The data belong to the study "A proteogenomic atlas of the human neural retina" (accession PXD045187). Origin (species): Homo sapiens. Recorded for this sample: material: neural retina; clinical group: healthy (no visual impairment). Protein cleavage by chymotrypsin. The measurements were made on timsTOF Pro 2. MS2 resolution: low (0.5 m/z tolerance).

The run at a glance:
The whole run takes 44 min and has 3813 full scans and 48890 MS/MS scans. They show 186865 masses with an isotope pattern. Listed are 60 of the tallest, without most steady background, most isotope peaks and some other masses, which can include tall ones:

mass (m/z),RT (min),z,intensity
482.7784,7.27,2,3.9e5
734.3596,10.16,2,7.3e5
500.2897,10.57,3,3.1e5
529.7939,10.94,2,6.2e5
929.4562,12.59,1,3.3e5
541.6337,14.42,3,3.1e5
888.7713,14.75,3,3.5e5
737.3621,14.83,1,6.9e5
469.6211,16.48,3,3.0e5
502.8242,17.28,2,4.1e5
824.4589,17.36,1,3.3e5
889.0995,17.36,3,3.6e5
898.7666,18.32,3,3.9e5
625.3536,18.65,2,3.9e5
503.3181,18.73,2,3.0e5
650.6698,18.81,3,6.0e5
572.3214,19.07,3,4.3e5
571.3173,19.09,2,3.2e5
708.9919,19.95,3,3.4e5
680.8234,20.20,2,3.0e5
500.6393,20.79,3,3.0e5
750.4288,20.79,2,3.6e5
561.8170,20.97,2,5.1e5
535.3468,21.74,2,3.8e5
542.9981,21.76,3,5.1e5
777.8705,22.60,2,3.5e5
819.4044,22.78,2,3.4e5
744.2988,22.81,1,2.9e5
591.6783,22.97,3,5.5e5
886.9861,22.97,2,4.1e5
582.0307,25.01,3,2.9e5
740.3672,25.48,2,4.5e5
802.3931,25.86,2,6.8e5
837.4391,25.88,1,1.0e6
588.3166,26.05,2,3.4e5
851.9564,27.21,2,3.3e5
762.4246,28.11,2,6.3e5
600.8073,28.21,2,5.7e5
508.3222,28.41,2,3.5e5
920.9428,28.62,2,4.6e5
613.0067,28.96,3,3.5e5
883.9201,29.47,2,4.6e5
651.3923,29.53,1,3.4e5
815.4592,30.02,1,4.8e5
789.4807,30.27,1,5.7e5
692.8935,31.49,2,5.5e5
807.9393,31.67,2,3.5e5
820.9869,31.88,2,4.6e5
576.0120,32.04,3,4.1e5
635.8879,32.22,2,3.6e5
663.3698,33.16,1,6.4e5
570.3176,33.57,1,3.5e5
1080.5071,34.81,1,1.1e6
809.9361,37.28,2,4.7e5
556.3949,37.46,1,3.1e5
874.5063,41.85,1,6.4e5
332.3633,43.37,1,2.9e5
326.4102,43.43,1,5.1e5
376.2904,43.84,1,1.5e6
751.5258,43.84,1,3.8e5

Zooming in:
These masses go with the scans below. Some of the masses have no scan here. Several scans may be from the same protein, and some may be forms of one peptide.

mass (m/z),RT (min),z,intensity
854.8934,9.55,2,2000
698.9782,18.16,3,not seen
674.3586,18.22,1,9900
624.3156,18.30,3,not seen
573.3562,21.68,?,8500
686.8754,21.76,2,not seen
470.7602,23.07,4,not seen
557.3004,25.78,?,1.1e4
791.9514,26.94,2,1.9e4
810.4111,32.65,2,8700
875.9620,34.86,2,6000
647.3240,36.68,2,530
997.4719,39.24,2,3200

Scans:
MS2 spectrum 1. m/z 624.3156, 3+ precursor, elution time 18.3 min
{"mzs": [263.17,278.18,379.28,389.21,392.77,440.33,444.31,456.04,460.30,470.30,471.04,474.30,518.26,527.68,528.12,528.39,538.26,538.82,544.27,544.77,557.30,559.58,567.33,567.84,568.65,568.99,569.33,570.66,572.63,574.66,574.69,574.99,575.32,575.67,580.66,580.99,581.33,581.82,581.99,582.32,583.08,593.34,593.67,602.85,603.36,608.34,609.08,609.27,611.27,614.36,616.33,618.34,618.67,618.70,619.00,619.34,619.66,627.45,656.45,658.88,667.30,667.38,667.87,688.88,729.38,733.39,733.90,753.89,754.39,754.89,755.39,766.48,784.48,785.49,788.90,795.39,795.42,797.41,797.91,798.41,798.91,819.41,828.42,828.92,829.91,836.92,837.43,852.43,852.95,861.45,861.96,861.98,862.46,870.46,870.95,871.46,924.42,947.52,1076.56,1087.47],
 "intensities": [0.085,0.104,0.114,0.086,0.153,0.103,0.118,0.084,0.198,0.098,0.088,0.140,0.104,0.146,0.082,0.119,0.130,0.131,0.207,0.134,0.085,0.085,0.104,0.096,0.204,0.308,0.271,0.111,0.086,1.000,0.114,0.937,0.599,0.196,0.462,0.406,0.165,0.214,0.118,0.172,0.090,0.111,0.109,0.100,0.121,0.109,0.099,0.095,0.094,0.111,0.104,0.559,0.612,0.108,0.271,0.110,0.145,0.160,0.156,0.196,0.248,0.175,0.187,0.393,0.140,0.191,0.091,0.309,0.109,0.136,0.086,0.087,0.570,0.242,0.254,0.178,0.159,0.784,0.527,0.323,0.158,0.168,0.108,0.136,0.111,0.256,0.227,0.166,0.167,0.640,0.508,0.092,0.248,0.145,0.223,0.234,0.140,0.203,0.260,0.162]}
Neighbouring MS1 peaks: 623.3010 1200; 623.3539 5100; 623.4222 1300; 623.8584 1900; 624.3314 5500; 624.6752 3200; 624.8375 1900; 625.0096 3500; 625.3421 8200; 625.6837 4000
Sequence: SKARIVEYEKEMEKM, 99%
Annotation: 278.18 [y2] | 392.77 [b7++] | 474.30 [b8++] | 538.26 [y4] | 538.82 [b9++] | 544.27 [y8++] | 574.66 [b14+++] | 602.85 [b10++] | 609.08 [y9++] | 618.67 [parent-H2O+++] | 667.30 [y5] | 784.48 [b7] | 785.49 [b7 isotope] | 795.39 [y6] | 797.41 [b13++] | 828.42 [y13++] | 861.45 [b14++] | 924.42 [y7] | 947.52 [b8] | 1076.56 [b9] | 1087.47 [y8]

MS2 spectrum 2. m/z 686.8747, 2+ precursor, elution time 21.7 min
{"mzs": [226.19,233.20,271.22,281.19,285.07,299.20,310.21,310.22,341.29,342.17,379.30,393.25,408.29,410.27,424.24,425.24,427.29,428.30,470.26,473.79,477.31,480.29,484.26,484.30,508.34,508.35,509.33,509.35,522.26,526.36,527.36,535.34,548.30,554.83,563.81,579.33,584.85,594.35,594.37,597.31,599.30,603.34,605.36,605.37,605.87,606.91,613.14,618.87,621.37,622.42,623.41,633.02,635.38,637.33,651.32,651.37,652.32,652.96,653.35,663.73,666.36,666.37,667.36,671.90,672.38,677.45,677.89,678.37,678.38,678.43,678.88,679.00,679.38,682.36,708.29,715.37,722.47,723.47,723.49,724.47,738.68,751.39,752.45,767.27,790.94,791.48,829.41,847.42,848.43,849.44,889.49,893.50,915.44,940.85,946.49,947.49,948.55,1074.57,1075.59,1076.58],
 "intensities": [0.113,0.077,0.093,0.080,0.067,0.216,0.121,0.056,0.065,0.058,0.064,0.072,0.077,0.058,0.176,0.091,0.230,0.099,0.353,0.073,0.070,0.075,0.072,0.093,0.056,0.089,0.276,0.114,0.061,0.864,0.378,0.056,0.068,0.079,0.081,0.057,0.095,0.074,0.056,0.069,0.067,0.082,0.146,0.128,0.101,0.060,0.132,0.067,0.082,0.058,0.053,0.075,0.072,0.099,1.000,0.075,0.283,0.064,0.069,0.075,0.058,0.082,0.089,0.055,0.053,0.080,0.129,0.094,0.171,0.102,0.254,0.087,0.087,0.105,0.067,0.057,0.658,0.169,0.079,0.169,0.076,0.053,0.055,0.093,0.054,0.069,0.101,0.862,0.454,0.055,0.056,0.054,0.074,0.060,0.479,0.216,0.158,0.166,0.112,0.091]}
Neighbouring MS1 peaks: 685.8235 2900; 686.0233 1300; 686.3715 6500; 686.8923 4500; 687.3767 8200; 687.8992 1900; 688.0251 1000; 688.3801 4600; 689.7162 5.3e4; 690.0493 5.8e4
Sequence: NALKVPVPEDKY, 99%
Annotation: 271.22 [a3] | 281.19 [b3-H2O] | 299.20 [b3] | 310.21 [y2] | 408.29 [y3-NH3] | 410.27 [b4-NH3] | 424.24 [y7++] | 425.24 [y3] | 427.29 [b4] | 473.79 [y8++] | 508.35 [b5-H2O] | 509.33 [b5-NH3] | 526.36 [b5] | 527.36 [b5 isotope] | 594.35 [y10++] | 605.36 [b6-H2O] | 623.41 [b6] | 651.32 [y5] | 677.89 [parent-H2O++] | 722.47 [b7] | 723.47 [b7 isotope] | 791.48 [a8] | 829.41 [y7-H2O] | 847.42 [y7] | 848.43 [y7 isotope] | 946.49 [y8] | 947.49 [y8 isotope] | 1074.57 [y9] | 1075.59 [y9 isotope]

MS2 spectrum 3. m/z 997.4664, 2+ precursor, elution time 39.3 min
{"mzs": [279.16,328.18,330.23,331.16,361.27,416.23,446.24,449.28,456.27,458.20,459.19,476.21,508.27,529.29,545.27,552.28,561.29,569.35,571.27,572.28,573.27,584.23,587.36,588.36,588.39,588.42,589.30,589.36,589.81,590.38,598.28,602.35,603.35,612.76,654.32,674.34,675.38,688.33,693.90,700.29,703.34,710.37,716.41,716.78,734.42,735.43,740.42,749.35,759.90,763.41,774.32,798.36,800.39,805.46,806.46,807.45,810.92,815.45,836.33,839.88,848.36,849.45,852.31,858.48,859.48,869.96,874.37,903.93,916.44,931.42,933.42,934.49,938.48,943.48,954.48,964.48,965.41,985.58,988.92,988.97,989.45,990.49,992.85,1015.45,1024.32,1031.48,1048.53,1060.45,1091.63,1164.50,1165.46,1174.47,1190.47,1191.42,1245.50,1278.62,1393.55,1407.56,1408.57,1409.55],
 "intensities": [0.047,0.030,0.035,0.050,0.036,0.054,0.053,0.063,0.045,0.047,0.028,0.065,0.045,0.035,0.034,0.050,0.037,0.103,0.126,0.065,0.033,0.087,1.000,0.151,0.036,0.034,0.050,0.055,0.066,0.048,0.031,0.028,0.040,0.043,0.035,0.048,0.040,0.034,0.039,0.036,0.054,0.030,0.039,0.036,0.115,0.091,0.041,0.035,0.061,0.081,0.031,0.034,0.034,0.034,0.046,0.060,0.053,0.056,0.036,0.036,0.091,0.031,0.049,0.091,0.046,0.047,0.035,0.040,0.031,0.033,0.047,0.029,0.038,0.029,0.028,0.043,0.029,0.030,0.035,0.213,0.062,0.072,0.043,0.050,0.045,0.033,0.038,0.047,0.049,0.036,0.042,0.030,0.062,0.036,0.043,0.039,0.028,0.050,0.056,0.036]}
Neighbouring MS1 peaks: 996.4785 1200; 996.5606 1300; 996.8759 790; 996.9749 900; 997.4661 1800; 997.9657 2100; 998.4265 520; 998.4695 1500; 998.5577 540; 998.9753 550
Sequence: DQMTIEDLNEAFPETKL, 90%
Annotation: 361.27 [y3] | 458.20 [b4-H2O] | 476.21 [b4] | 561.29 [a5] | 569.35 [y5-H2O] | 571.27 [b5-H2O] | 587.36 [y5] | 588.36 [y5 isotope] | 700.29 [b6-H2O] | 716.41 [y6-H2O] | 734.42 [y6] | 815.45 [b7-H2O] | 1031.48 [y9-NH3] | 1048.53 [y9] | 1060.45 [b9] | 1407.56 [b12]

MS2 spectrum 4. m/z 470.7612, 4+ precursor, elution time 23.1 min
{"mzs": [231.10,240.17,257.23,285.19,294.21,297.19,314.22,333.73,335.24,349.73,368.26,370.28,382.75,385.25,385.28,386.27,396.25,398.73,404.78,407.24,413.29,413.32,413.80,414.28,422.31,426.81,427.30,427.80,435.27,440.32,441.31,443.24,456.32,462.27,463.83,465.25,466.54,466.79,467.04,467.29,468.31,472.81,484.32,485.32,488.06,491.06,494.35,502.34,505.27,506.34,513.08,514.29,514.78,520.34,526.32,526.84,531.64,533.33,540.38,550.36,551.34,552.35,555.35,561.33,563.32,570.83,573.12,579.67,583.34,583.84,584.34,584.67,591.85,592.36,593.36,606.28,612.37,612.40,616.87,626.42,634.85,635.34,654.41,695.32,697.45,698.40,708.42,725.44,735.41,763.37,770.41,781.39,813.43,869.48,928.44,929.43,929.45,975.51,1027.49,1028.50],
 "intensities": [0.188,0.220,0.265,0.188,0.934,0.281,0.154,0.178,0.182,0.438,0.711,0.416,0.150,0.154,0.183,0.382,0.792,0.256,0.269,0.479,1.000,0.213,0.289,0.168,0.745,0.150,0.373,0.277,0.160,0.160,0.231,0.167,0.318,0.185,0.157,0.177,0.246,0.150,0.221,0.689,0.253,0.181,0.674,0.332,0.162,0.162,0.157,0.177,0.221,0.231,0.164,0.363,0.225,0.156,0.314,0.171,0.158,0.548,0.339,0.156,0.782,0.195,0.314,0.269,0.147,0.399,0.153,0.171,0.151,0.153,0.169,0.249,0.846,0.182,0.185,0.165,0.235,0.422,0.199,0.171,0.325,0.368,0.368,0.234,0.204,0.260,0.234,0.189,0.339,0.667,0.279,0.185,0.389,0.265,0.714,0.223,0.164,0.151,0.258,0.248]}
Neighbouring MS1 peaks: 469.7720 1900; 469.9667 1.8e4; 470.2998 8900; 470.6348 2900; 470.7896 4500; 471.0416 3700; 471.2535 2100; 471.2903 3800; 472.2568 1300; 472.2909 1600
Sequence: KANVAKAGLVDDFEKKF, 98%
Annotation: 294.21 [y2] | 297.19 [b3-NH3] | 314.22 [b3] | 349.73 [y5++] | 385.28 [a4] | 396.25 [b4-NH3] | 407.24 [y6++] | 413.29 [b4] | 422.31 [y3] | 427.30 [b9++] | 484.32 [b5] | 514.29 [y8++] | 551.34 [y4] | 552.35 [y4 isotope] | 570.83 [y9++] | 591.85 [b12++] | 612.40 [b6] | 634.85 [y11++] | 698.40 [y5] | 813.43 [y6] | 928.44 [y7] | 929.43 [y7 isotope] | 1027.49 [y8]

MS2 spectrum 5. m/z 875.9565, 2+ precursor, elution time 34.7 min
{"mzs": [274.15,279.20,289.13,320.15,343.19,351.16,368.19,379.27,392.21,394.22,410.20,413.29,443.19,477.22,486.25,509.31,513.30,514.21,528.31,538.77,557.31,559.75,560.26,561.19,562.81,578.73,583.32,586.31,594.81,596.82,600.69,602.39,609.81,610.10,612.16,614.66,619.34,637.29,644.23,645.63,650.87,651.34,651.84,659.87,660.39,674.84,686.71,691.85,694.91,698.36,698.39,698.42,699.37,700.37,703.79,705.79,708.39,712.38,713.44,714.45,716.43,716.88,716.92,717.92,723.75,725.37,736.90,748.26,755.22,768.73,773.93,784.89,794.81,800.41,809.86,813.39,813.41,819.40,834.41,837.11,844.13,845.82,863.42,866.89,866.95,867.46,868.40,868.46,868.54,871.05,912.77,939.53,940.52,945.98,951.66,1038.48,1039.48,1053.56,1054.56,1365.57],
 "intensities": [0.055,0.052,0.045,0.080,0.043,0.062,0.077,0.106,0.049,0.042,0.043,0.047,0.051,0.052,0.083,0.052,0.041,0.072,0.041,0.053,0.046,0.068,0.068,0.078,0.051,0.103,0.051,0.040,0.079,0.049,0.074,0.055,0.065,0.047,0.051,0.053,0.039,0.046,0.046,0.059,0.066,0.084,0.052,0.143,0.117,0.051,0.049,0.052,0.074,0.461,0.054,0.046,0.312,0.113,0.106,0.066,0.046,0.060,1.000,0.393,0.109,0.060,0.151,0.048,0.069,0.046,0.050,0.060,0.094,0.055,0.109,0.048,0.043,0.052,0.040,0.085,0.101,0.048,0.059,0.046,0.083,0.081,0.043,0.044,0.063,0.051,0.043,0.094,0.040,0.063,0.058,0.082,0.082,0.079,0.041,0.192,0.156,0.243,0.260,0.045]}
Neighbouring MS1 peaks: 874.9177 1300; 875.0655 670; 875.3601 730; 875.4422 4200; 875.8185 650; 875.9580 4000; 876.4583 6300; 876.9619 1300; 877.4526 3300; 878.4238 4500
Sequence: TSRLAALPENPPAIDW, 90%
Annotation: 320.15 [y2] | 486.25 [y4-H2O] | 659.87 [b13++] | 698.36 [y6] | 713.44 [b7] | 714.45 [b7 isotope] | 716.43 [b14++] | 773.93 [b15++] | 939.53 [b9] | 1038.48 [y9] | 1039.48 [y9 isotope] | 1053.56 [b10]

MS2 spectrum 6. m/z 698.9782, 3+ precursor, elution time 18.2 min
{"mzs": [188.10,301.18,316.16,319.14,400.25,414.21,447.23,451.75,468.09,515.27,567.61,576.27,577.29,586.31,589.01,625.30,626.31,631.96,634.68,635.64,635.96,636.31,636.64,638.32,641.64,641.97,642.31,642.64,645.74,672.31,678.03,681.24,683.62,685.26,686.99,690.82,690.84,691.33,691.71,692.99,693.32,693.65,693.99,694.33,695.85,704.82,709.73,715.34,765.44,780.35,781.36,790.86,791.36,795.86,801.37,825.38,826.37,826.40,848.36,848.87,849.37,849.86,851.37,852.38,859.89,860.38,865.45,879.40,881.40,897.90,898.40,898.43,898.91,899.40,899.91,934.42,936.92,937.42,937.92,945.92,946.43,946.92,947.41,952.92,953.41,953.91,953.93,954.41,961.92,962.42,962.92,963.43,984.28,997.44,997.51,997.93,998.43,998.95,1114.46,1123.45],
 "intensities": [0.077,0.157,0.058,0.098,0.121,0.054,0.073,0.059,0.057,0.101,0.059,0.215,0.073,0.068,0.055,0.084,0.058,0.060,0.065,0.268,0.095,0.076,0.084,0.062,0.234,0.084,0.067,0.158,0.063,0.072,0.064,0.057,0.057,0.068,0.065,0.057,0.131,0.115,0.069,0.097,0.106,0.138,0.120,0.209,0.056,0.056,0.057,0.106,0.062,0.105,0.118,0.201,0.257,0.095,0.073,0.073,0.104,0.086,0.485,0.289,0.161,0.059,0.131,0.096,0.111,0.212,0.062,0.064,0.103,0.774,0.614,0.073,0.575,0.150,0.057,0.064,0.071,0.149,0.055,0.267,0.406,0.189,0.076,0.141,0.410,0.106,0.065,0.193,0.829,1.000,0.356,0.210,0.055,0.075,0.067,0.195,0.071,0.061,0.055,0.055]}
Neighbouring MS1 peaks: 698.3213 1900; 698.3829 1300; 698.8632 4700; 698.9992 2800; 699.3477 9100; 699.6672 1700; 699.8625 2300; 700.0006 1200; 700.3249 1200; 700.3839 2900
Sequence: TAQVDAEEKEDVKSC[Carbamidomethyl]AEW, 99%
Annotation: 301.18 [b3] | 316.16 [y2-H2O] | 400.25 [b4] | 515.27 [b5] | 586.31 [b6] | 690.84 [y11++] | 693.32 [parent-H2O+++] | 715.34 [b7] | 780.35 [y6] | 790.86 [y13++] | 826.37 [b8-H2O] | 848.36 [y14++] | 879.40 [y7] | 881.40 [b16++] | 897.90 [y15++] | 945.92 [b17++] | 962.42 [y16++] | 997.93 [y17++] | 1123.45 [y9]

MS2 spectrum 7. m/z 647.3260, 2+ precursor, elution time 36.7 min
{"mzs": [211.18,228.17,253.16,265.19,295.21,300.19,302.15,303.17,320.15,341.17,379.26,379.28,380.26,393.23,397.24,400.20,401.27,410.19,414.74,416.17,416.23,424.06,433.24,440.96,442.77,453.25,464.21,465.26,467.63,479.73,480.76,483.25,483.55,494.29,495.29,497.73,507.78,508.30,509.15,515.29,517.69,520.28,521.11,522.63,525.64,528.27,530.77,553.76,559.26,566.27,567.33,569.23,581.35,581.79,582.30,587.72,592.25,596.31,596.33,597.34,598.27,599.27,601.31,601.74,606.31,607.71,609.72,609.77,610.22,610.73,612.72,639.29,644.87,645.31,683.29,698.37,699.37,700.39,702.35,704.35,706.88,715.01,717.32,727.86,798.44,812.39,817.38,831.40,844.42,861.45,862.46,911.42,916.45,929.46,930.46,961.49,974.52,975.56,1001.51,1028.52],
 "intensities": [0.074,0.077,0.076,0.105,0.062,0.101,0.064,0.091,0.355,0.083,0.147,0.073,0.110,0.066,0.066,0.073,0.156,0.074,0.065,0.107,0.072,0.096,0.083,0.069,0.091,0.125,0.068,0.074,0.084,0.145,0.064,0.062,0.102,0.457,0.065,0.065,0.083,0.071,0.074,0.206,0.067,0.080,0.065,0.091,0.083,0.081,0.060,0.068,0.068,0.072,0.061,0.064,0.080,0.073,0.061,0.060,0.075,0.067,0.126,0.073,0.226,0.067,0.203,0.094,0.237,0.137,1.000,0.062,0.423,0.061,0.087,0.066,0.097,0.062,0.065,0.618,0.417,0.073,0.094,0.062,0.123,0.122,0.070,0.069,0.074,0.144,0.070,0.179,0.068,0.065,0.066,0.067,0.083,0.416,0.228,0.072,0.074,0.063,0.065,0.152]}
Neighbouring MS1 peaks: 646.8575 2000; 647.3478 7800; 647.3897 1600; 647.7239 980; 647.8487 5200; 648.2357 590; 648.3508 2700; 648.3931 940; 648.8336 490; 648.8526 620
Against scan 5, the neutral mass is about 457.26 Da lighter. Recurring here: that scan's y2 and y6. Moved by the same mass: scan 5's b10 to 596.33 (b6 here).
Sequence: AALPENPPAIDW, 90%
Annotation: 228.17 [a3] | 302.15 [y2-H2O] | 320.15 [y2] | 433.24 [y3] | 464.21 [b5-H2O] | 596.33 [b6] | 601.31 [y5] | 698.37 [y6] | 812.39 [y7] | 844.42 [b9-NH3] | 861.45 [b9] | 974.52 [b10]

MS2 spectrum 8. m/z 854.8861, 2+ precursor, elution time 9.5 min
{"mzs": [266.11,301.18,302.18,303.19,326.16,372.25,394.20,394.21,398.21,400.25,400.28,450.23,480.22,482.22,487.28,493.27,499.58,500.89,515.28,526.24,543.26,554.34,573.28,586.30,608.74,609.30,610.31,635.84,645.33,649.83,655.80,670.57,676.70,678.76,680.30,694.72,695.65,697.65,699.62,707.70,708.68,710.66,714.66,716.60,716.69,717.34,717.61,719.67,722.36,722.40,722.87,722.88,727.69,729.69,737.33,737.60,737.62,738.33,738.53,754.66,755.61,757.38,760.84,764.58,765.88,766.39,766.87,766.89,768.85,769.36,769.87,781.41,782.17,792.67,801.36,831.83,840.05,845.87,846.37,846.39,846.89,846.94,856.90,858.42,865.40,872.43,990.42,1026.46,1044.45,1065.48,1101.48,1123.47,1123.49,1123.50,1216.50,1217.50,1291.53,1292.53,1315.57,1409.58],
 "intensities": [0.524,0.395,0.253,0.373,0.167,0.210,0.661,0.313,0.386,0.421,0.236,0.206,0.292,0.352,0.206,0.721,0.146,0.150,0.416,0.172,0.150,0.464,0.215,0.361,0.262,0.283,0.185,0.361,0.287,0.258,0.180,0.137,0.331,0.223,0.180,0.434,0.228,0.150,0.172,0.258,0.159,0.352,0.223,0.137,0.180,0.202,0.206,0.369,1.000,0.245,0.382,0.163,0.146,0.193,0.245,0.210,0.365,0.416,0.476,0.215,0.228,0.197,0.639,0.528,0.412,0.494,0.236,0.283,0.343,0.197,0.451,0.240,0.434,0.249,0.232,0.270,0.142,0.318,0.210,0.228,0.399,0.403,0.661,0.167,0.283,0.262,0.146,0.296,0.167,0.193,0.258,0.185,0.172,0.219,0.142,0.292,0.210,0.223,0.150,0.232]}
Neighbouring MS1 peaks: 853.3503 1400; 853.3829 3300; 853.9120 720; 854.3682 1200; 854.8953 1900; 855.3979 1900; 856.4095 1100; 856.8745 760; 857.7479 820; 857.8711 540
Relative to scan 6, the neutral mass is about 386.16 Da lighter. The peaks in common include that scan's b3, b4, b5 and b6. Shifted by that mass, divided by the ion's charge: scan 6's y6 to 394.20 (y3 here), y7 to 493.27 (y4 here), y9 to 737.33 (y6 here), y16++ to 768.85 (y13++ here).
Sequence: TAQVDAEEKEDVKSC[Carbamidomethyl], 99%
Annotation: 266.11 [y2] | 301.18 [b3] | 372.25 [a4] | 394.20 [y3] | 400.25 [b4] | 487.28 [a5] | 493.27 [y4] | 515.28 [b5] | 586.30 [b6] | 722.36 [b13++] | 737.33 [y6] | 765.88 [b14++] | 768.85 [y13++] | 845.87 [parent-H2O++] | 865.40 [y7] | 1101.48 [b10] | 1123.50 [y9] | 1216.50 [b11] | 1291.53 [y11-H2O] | 1292.53 [y11-NH3] | 1315.57 [b12]

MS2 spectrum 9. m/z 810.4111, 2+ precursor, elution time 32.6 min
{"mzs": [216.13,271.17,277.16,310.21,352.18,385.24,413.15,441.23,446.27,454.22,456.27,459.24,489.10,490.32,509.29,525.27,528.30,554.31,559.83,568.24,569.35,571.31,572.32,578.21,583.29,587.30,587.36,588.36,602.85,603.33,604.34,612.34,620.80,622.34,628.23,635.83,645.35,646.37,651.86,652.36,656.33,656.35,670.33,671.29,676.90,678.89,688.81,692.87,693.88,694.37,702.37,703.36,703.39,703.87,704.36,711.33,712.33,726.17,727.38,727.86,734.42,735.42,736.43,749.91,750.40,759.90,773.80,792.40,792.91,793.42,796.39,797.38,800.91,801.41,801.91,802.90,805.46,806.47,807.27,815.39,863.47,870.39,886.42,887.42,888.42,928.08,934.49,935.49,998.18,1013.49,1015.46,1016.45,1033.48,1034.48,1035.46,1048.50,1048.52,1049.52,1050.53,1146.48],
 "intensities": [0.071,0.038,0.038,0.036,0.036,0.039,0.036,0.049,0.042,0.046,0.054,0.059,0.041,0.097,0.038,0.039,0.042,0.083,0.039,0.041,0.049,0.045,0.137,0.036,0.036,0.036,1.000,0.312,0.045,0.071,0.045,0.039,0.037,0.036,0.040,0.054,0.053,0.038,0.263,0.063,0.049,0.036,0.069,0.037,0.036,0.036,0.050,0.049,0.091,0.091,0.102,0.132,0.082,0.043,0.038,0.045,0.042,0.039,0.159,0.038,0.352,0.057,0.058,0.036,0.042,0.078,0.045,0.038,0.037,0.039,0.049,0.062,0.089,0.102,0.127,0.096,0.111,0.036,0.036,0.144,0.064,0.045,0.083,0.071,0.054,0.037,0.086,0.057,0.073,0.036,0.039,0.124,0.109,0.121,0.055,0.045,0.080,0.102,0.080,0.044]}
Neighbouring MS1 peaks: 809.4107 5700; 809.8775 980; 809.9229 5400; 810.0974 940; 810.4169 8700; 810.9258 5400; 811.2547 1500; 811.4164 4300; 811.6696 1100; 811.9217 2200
Against scan 3, this peptide measures about 374.11 Da lighter. Shared peaks include scan 3's y5, y6 and y9. Shifted by that mass: that scan's b12 to 1033.48 (b9 here).
Sequence: TIEDLNEAFPETKL, 99%
Annotation: 441.23 [b4-H2O] | 459.24 [b4] | 490.32 [y4] | 554.31 [b5-H2O] | 569.35 [y5-H2O] | 572.32 [b5] | 587.36 [y5] | 588.36 [y5 isotope] | 694.37 [y12-H2O++] | 703.36 [y12++] | 734.42 [y6] | 735.42 [y6 isotope] | 797.38 [b7-H2O] | 801.41 [parent-H2O++] | 805.46 [y7] | 806.47 [y7 isotope] | 815.39 [b7] | 886.42 [b8] | 934.49 [y8] | 935.49 [y8 isotope] | 1015.46 [b9-H2O] | 1016.45 [b9-NH3] | 1033.48 [b9] | 1048.52 [y9]

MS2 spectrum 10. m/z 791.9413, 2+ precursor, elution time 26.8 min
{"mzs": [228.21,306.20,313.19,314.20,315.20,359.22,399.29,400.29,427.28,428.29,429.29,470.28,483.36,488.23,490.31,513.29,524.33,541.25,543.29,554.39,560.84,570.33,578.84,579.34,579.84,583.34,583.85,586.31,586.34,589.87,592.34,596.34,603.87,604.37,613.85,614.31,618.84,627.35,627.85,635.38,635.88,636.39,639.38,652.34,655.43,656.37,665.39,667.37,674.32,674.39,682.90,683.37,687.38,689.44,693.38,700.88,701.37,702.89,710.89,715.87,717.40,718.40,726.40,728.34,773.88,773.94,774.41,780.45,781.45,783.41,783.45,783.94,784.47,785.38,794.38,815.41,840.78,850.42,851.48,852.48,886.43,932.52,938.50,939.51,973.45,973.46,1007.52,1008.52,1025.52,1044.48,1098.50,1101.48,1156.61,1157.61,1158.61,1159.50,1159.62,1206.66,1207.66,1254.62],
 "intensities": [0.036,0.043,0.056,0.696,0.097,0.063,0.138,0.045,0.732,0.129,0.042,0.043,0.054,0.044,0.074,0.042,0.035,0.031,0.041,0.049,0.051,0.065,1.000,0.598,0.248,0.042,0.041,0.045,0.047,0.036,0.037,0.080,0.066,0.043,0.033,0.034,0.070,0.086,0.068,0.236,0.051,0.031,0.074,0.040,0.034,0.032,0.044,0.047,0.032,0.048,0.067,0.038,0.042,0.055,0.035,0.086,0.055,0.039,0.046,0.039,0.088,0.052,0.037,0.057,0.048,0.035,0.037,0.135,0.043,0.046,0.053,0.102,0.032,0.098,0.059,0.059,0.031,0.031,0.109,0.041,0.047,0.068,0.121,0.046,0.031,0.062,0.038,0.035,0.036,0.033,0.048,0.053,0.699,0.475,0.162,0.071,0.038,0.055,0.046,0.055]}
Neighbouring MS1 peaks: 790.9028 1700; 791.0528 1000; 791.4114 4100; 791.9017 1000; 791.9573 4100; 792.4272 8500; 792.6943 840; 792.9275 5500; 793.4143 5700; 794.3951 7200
Sequence: AEIIPQNQKAIASSL, 98%
Annotation: 306.20 [y3] | 314.20 [b3] | 359.22 [y4-H2O] | 399.29 [a4] | 427.28 [b4] | 428.29 [b4 isotope] | 490.31 [y5] | 524.33 [b5] | 543.29 [y6-H2O] | 578.84 [y11++] | 635.38 [b6-NH3 or y12++] | 652.34 [b6] | 689.44 [y7] | 1156.61 [y11] | 1157.61 [y11 isotope] | 1206.66 [b11] | 1207.66 [b11 isotope]

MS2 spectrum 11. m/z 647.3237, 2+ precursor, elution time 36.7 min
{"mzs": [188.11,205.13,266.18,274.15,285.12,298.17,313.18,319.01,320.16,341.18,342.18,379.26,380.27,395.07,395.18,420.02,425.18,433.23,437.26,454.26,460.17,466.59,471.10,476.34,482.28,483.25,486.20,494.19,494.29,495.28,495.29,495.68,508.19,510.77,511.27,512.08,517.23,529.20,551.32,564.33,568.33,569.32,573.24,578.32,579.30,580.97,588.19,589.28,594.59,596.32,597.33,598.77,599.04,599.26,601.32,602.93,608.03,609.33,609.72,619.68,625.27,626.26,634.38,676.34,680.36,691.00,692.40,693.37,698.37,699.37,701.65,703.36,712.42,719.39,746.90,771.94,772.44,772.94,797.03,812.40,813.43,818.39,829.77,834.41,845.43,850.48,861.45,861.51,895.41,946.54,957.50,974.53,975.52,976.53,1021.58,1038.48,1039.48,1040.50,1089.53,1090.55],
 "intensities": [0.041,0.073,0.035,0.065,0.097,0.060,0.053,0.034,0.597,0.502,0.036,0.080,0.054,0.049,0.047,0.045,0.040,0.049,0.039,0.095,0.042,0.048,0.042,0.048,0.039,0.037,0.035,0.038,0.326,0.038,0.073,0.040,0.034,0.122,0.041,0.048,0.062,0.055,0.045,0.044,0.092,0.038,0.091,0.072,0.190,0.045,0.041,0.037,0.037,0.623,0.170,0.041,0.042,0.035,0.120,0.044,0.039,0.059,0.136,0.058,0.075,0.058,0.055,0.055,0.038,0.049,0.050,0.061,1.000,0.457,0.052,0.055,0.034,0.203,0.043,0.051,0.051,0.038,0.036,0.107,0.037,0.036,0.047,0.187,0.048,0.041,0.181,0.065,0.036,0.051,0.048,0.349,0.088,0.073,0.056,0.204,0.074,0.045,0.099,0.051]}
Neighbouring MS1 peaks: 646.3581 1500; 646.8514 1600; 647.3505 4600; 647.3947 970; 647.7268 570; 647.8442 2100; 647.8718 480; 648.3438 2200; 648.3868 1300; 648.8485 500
The same precursor as scan 7 and at about the same time. Shared peaks include scan 7's b6, b9, b10, y2, y3, y5, y6 and y7.
Sequence: AALPENPPAIDW, 99%
Annotation: 205.13 [y1] | 320.16 [y2] | 433.23 [y3] | 454.26 [a5] | 482.28 [b5] | 486.20 [y4-H2O] | 568.33 [a6] | 578.32 [b6-H2O] | 579.30 [b6-NH3] | 596.32 [b6] | 597.33 [b6 isotope] | 601.32 [y5] | 676.34 [b7-NH3] | 680.36 [y6-H2O] | 693.37 [b7] | 698.37 [y6] | 699.37 [y6 isotope] | 772.44 [b8-H2O] | 812.40 [y7] | 813.43 [y7 isotope] | 861.45 [b9] | 957.50 [b10-NH3] | 974.53 [b10] | 975.52 [b10 isotope] | 1038.48 [y9] | 1039.48 [y9 isotope] | 1089.53 [b11] | 1090.55 [b11 isotope]

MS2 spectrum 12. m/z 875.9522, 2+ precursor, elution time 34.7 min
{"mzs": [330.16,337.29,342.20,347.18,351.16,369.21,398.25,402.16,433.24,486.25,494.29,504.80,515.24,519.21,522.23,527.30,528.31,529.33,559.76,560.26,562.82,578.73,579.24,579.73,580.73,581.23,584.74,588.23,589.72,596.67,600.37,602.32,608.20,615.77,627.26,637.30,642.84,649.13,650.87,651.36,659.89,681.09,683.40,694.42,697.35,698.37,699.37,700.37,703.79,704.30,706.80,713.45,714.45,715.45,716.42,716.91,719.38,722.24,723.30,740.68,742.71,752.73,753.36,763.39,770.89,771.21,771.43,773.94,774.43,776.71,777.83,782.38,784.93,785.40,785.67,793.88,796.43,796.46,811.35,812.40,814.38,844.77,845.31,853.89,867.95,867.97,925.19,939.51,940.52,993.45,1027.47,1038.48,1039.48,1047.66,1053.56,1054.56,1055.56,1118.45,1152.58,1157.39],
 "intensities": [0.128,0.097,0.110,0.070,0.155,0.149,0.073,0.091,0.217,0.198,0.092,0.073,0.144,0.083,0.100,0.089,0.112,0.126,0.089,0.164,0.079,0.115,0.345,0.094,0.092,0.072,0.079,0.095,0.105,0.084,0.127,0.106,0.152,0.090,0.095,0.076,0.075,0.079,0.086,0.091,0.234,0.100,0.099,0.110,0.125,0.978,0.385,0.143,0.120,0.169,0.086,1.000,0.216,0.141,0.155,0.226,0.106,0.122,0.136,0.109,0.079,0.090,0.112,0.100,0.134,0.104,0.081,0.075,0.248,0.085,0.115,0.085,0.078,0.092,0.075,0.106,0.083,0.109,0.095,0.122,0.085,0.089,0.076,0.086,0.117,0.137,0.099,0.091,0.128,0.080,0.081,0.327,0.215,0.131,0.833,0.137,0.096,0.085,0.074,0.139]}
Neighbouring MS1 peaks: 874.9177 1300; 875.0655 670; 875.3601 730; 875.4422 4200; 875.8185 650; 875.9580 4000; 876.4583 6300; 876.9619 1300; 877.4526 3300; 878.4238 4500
Same precursor as scan 5 and at about the same time. The peaks in common include scan 5's b7, b9, b10, y6 and y9.
Sequence: TSRLAALPENPPAIDW, 90%
Annotation: 433.24 [y3] | 486.25 [y4-H2O] | 529.33 [b5] | 600.37 [b6] | 698.37 [y6] | 699.37 [y6 isotope] | 713.45 [b7] | 714.45 [b7 isotope] | 812.40 [y7] | 939.51 [b9] | 1038.48 [y9] | 1039.48 [y9 isotope] | 1053.56 [b10] | 1054.56 [b10 isotope]

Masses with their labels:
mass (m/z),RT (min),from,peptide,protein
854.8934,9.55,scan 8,TAQVDAEEKEDVKSC[Carbamidomethyl],ATP5PD
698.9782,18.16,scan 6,TAQVDAEEKEDVKSC[Carbamidomethyl]AEW,ATP5PD
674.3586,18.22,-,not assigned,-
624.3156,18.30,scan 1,SKARIVEYEKEMEKM,ATP5PD
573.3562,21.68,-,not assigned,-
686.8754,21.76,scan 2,NALKVPVPEDKY,ATP5PD
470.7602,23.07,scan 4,KANVAKAGLVDDFEKKF,ATP5PD
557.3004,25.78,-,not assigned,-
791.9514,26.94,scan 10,AEIIPQNQKAIASSL,ATP5PD
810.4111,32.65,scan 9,TIEDLNEAFPETKL,ATP5PD
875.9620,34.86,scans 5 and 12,TSRLAALPENPPAIDW,ATP5PD
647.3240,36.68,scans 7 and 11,AALPENPPAIDW,ATP5PD
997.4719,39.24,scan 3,DQMTIEDLNEAFPETKL,ATP5PD

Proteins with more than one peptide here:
- Scans 1, 2, 3, 4, 5, 6, 7, 8, 9, 10, 11 and 12: 10 peptides of ATP synthase peripheral stalk subunit d, mitochondrial (ATP5PD, O75947). These scans cover residues 17-31, 39-54, 58-104, 108-122 and 129-145 of its 161 residues.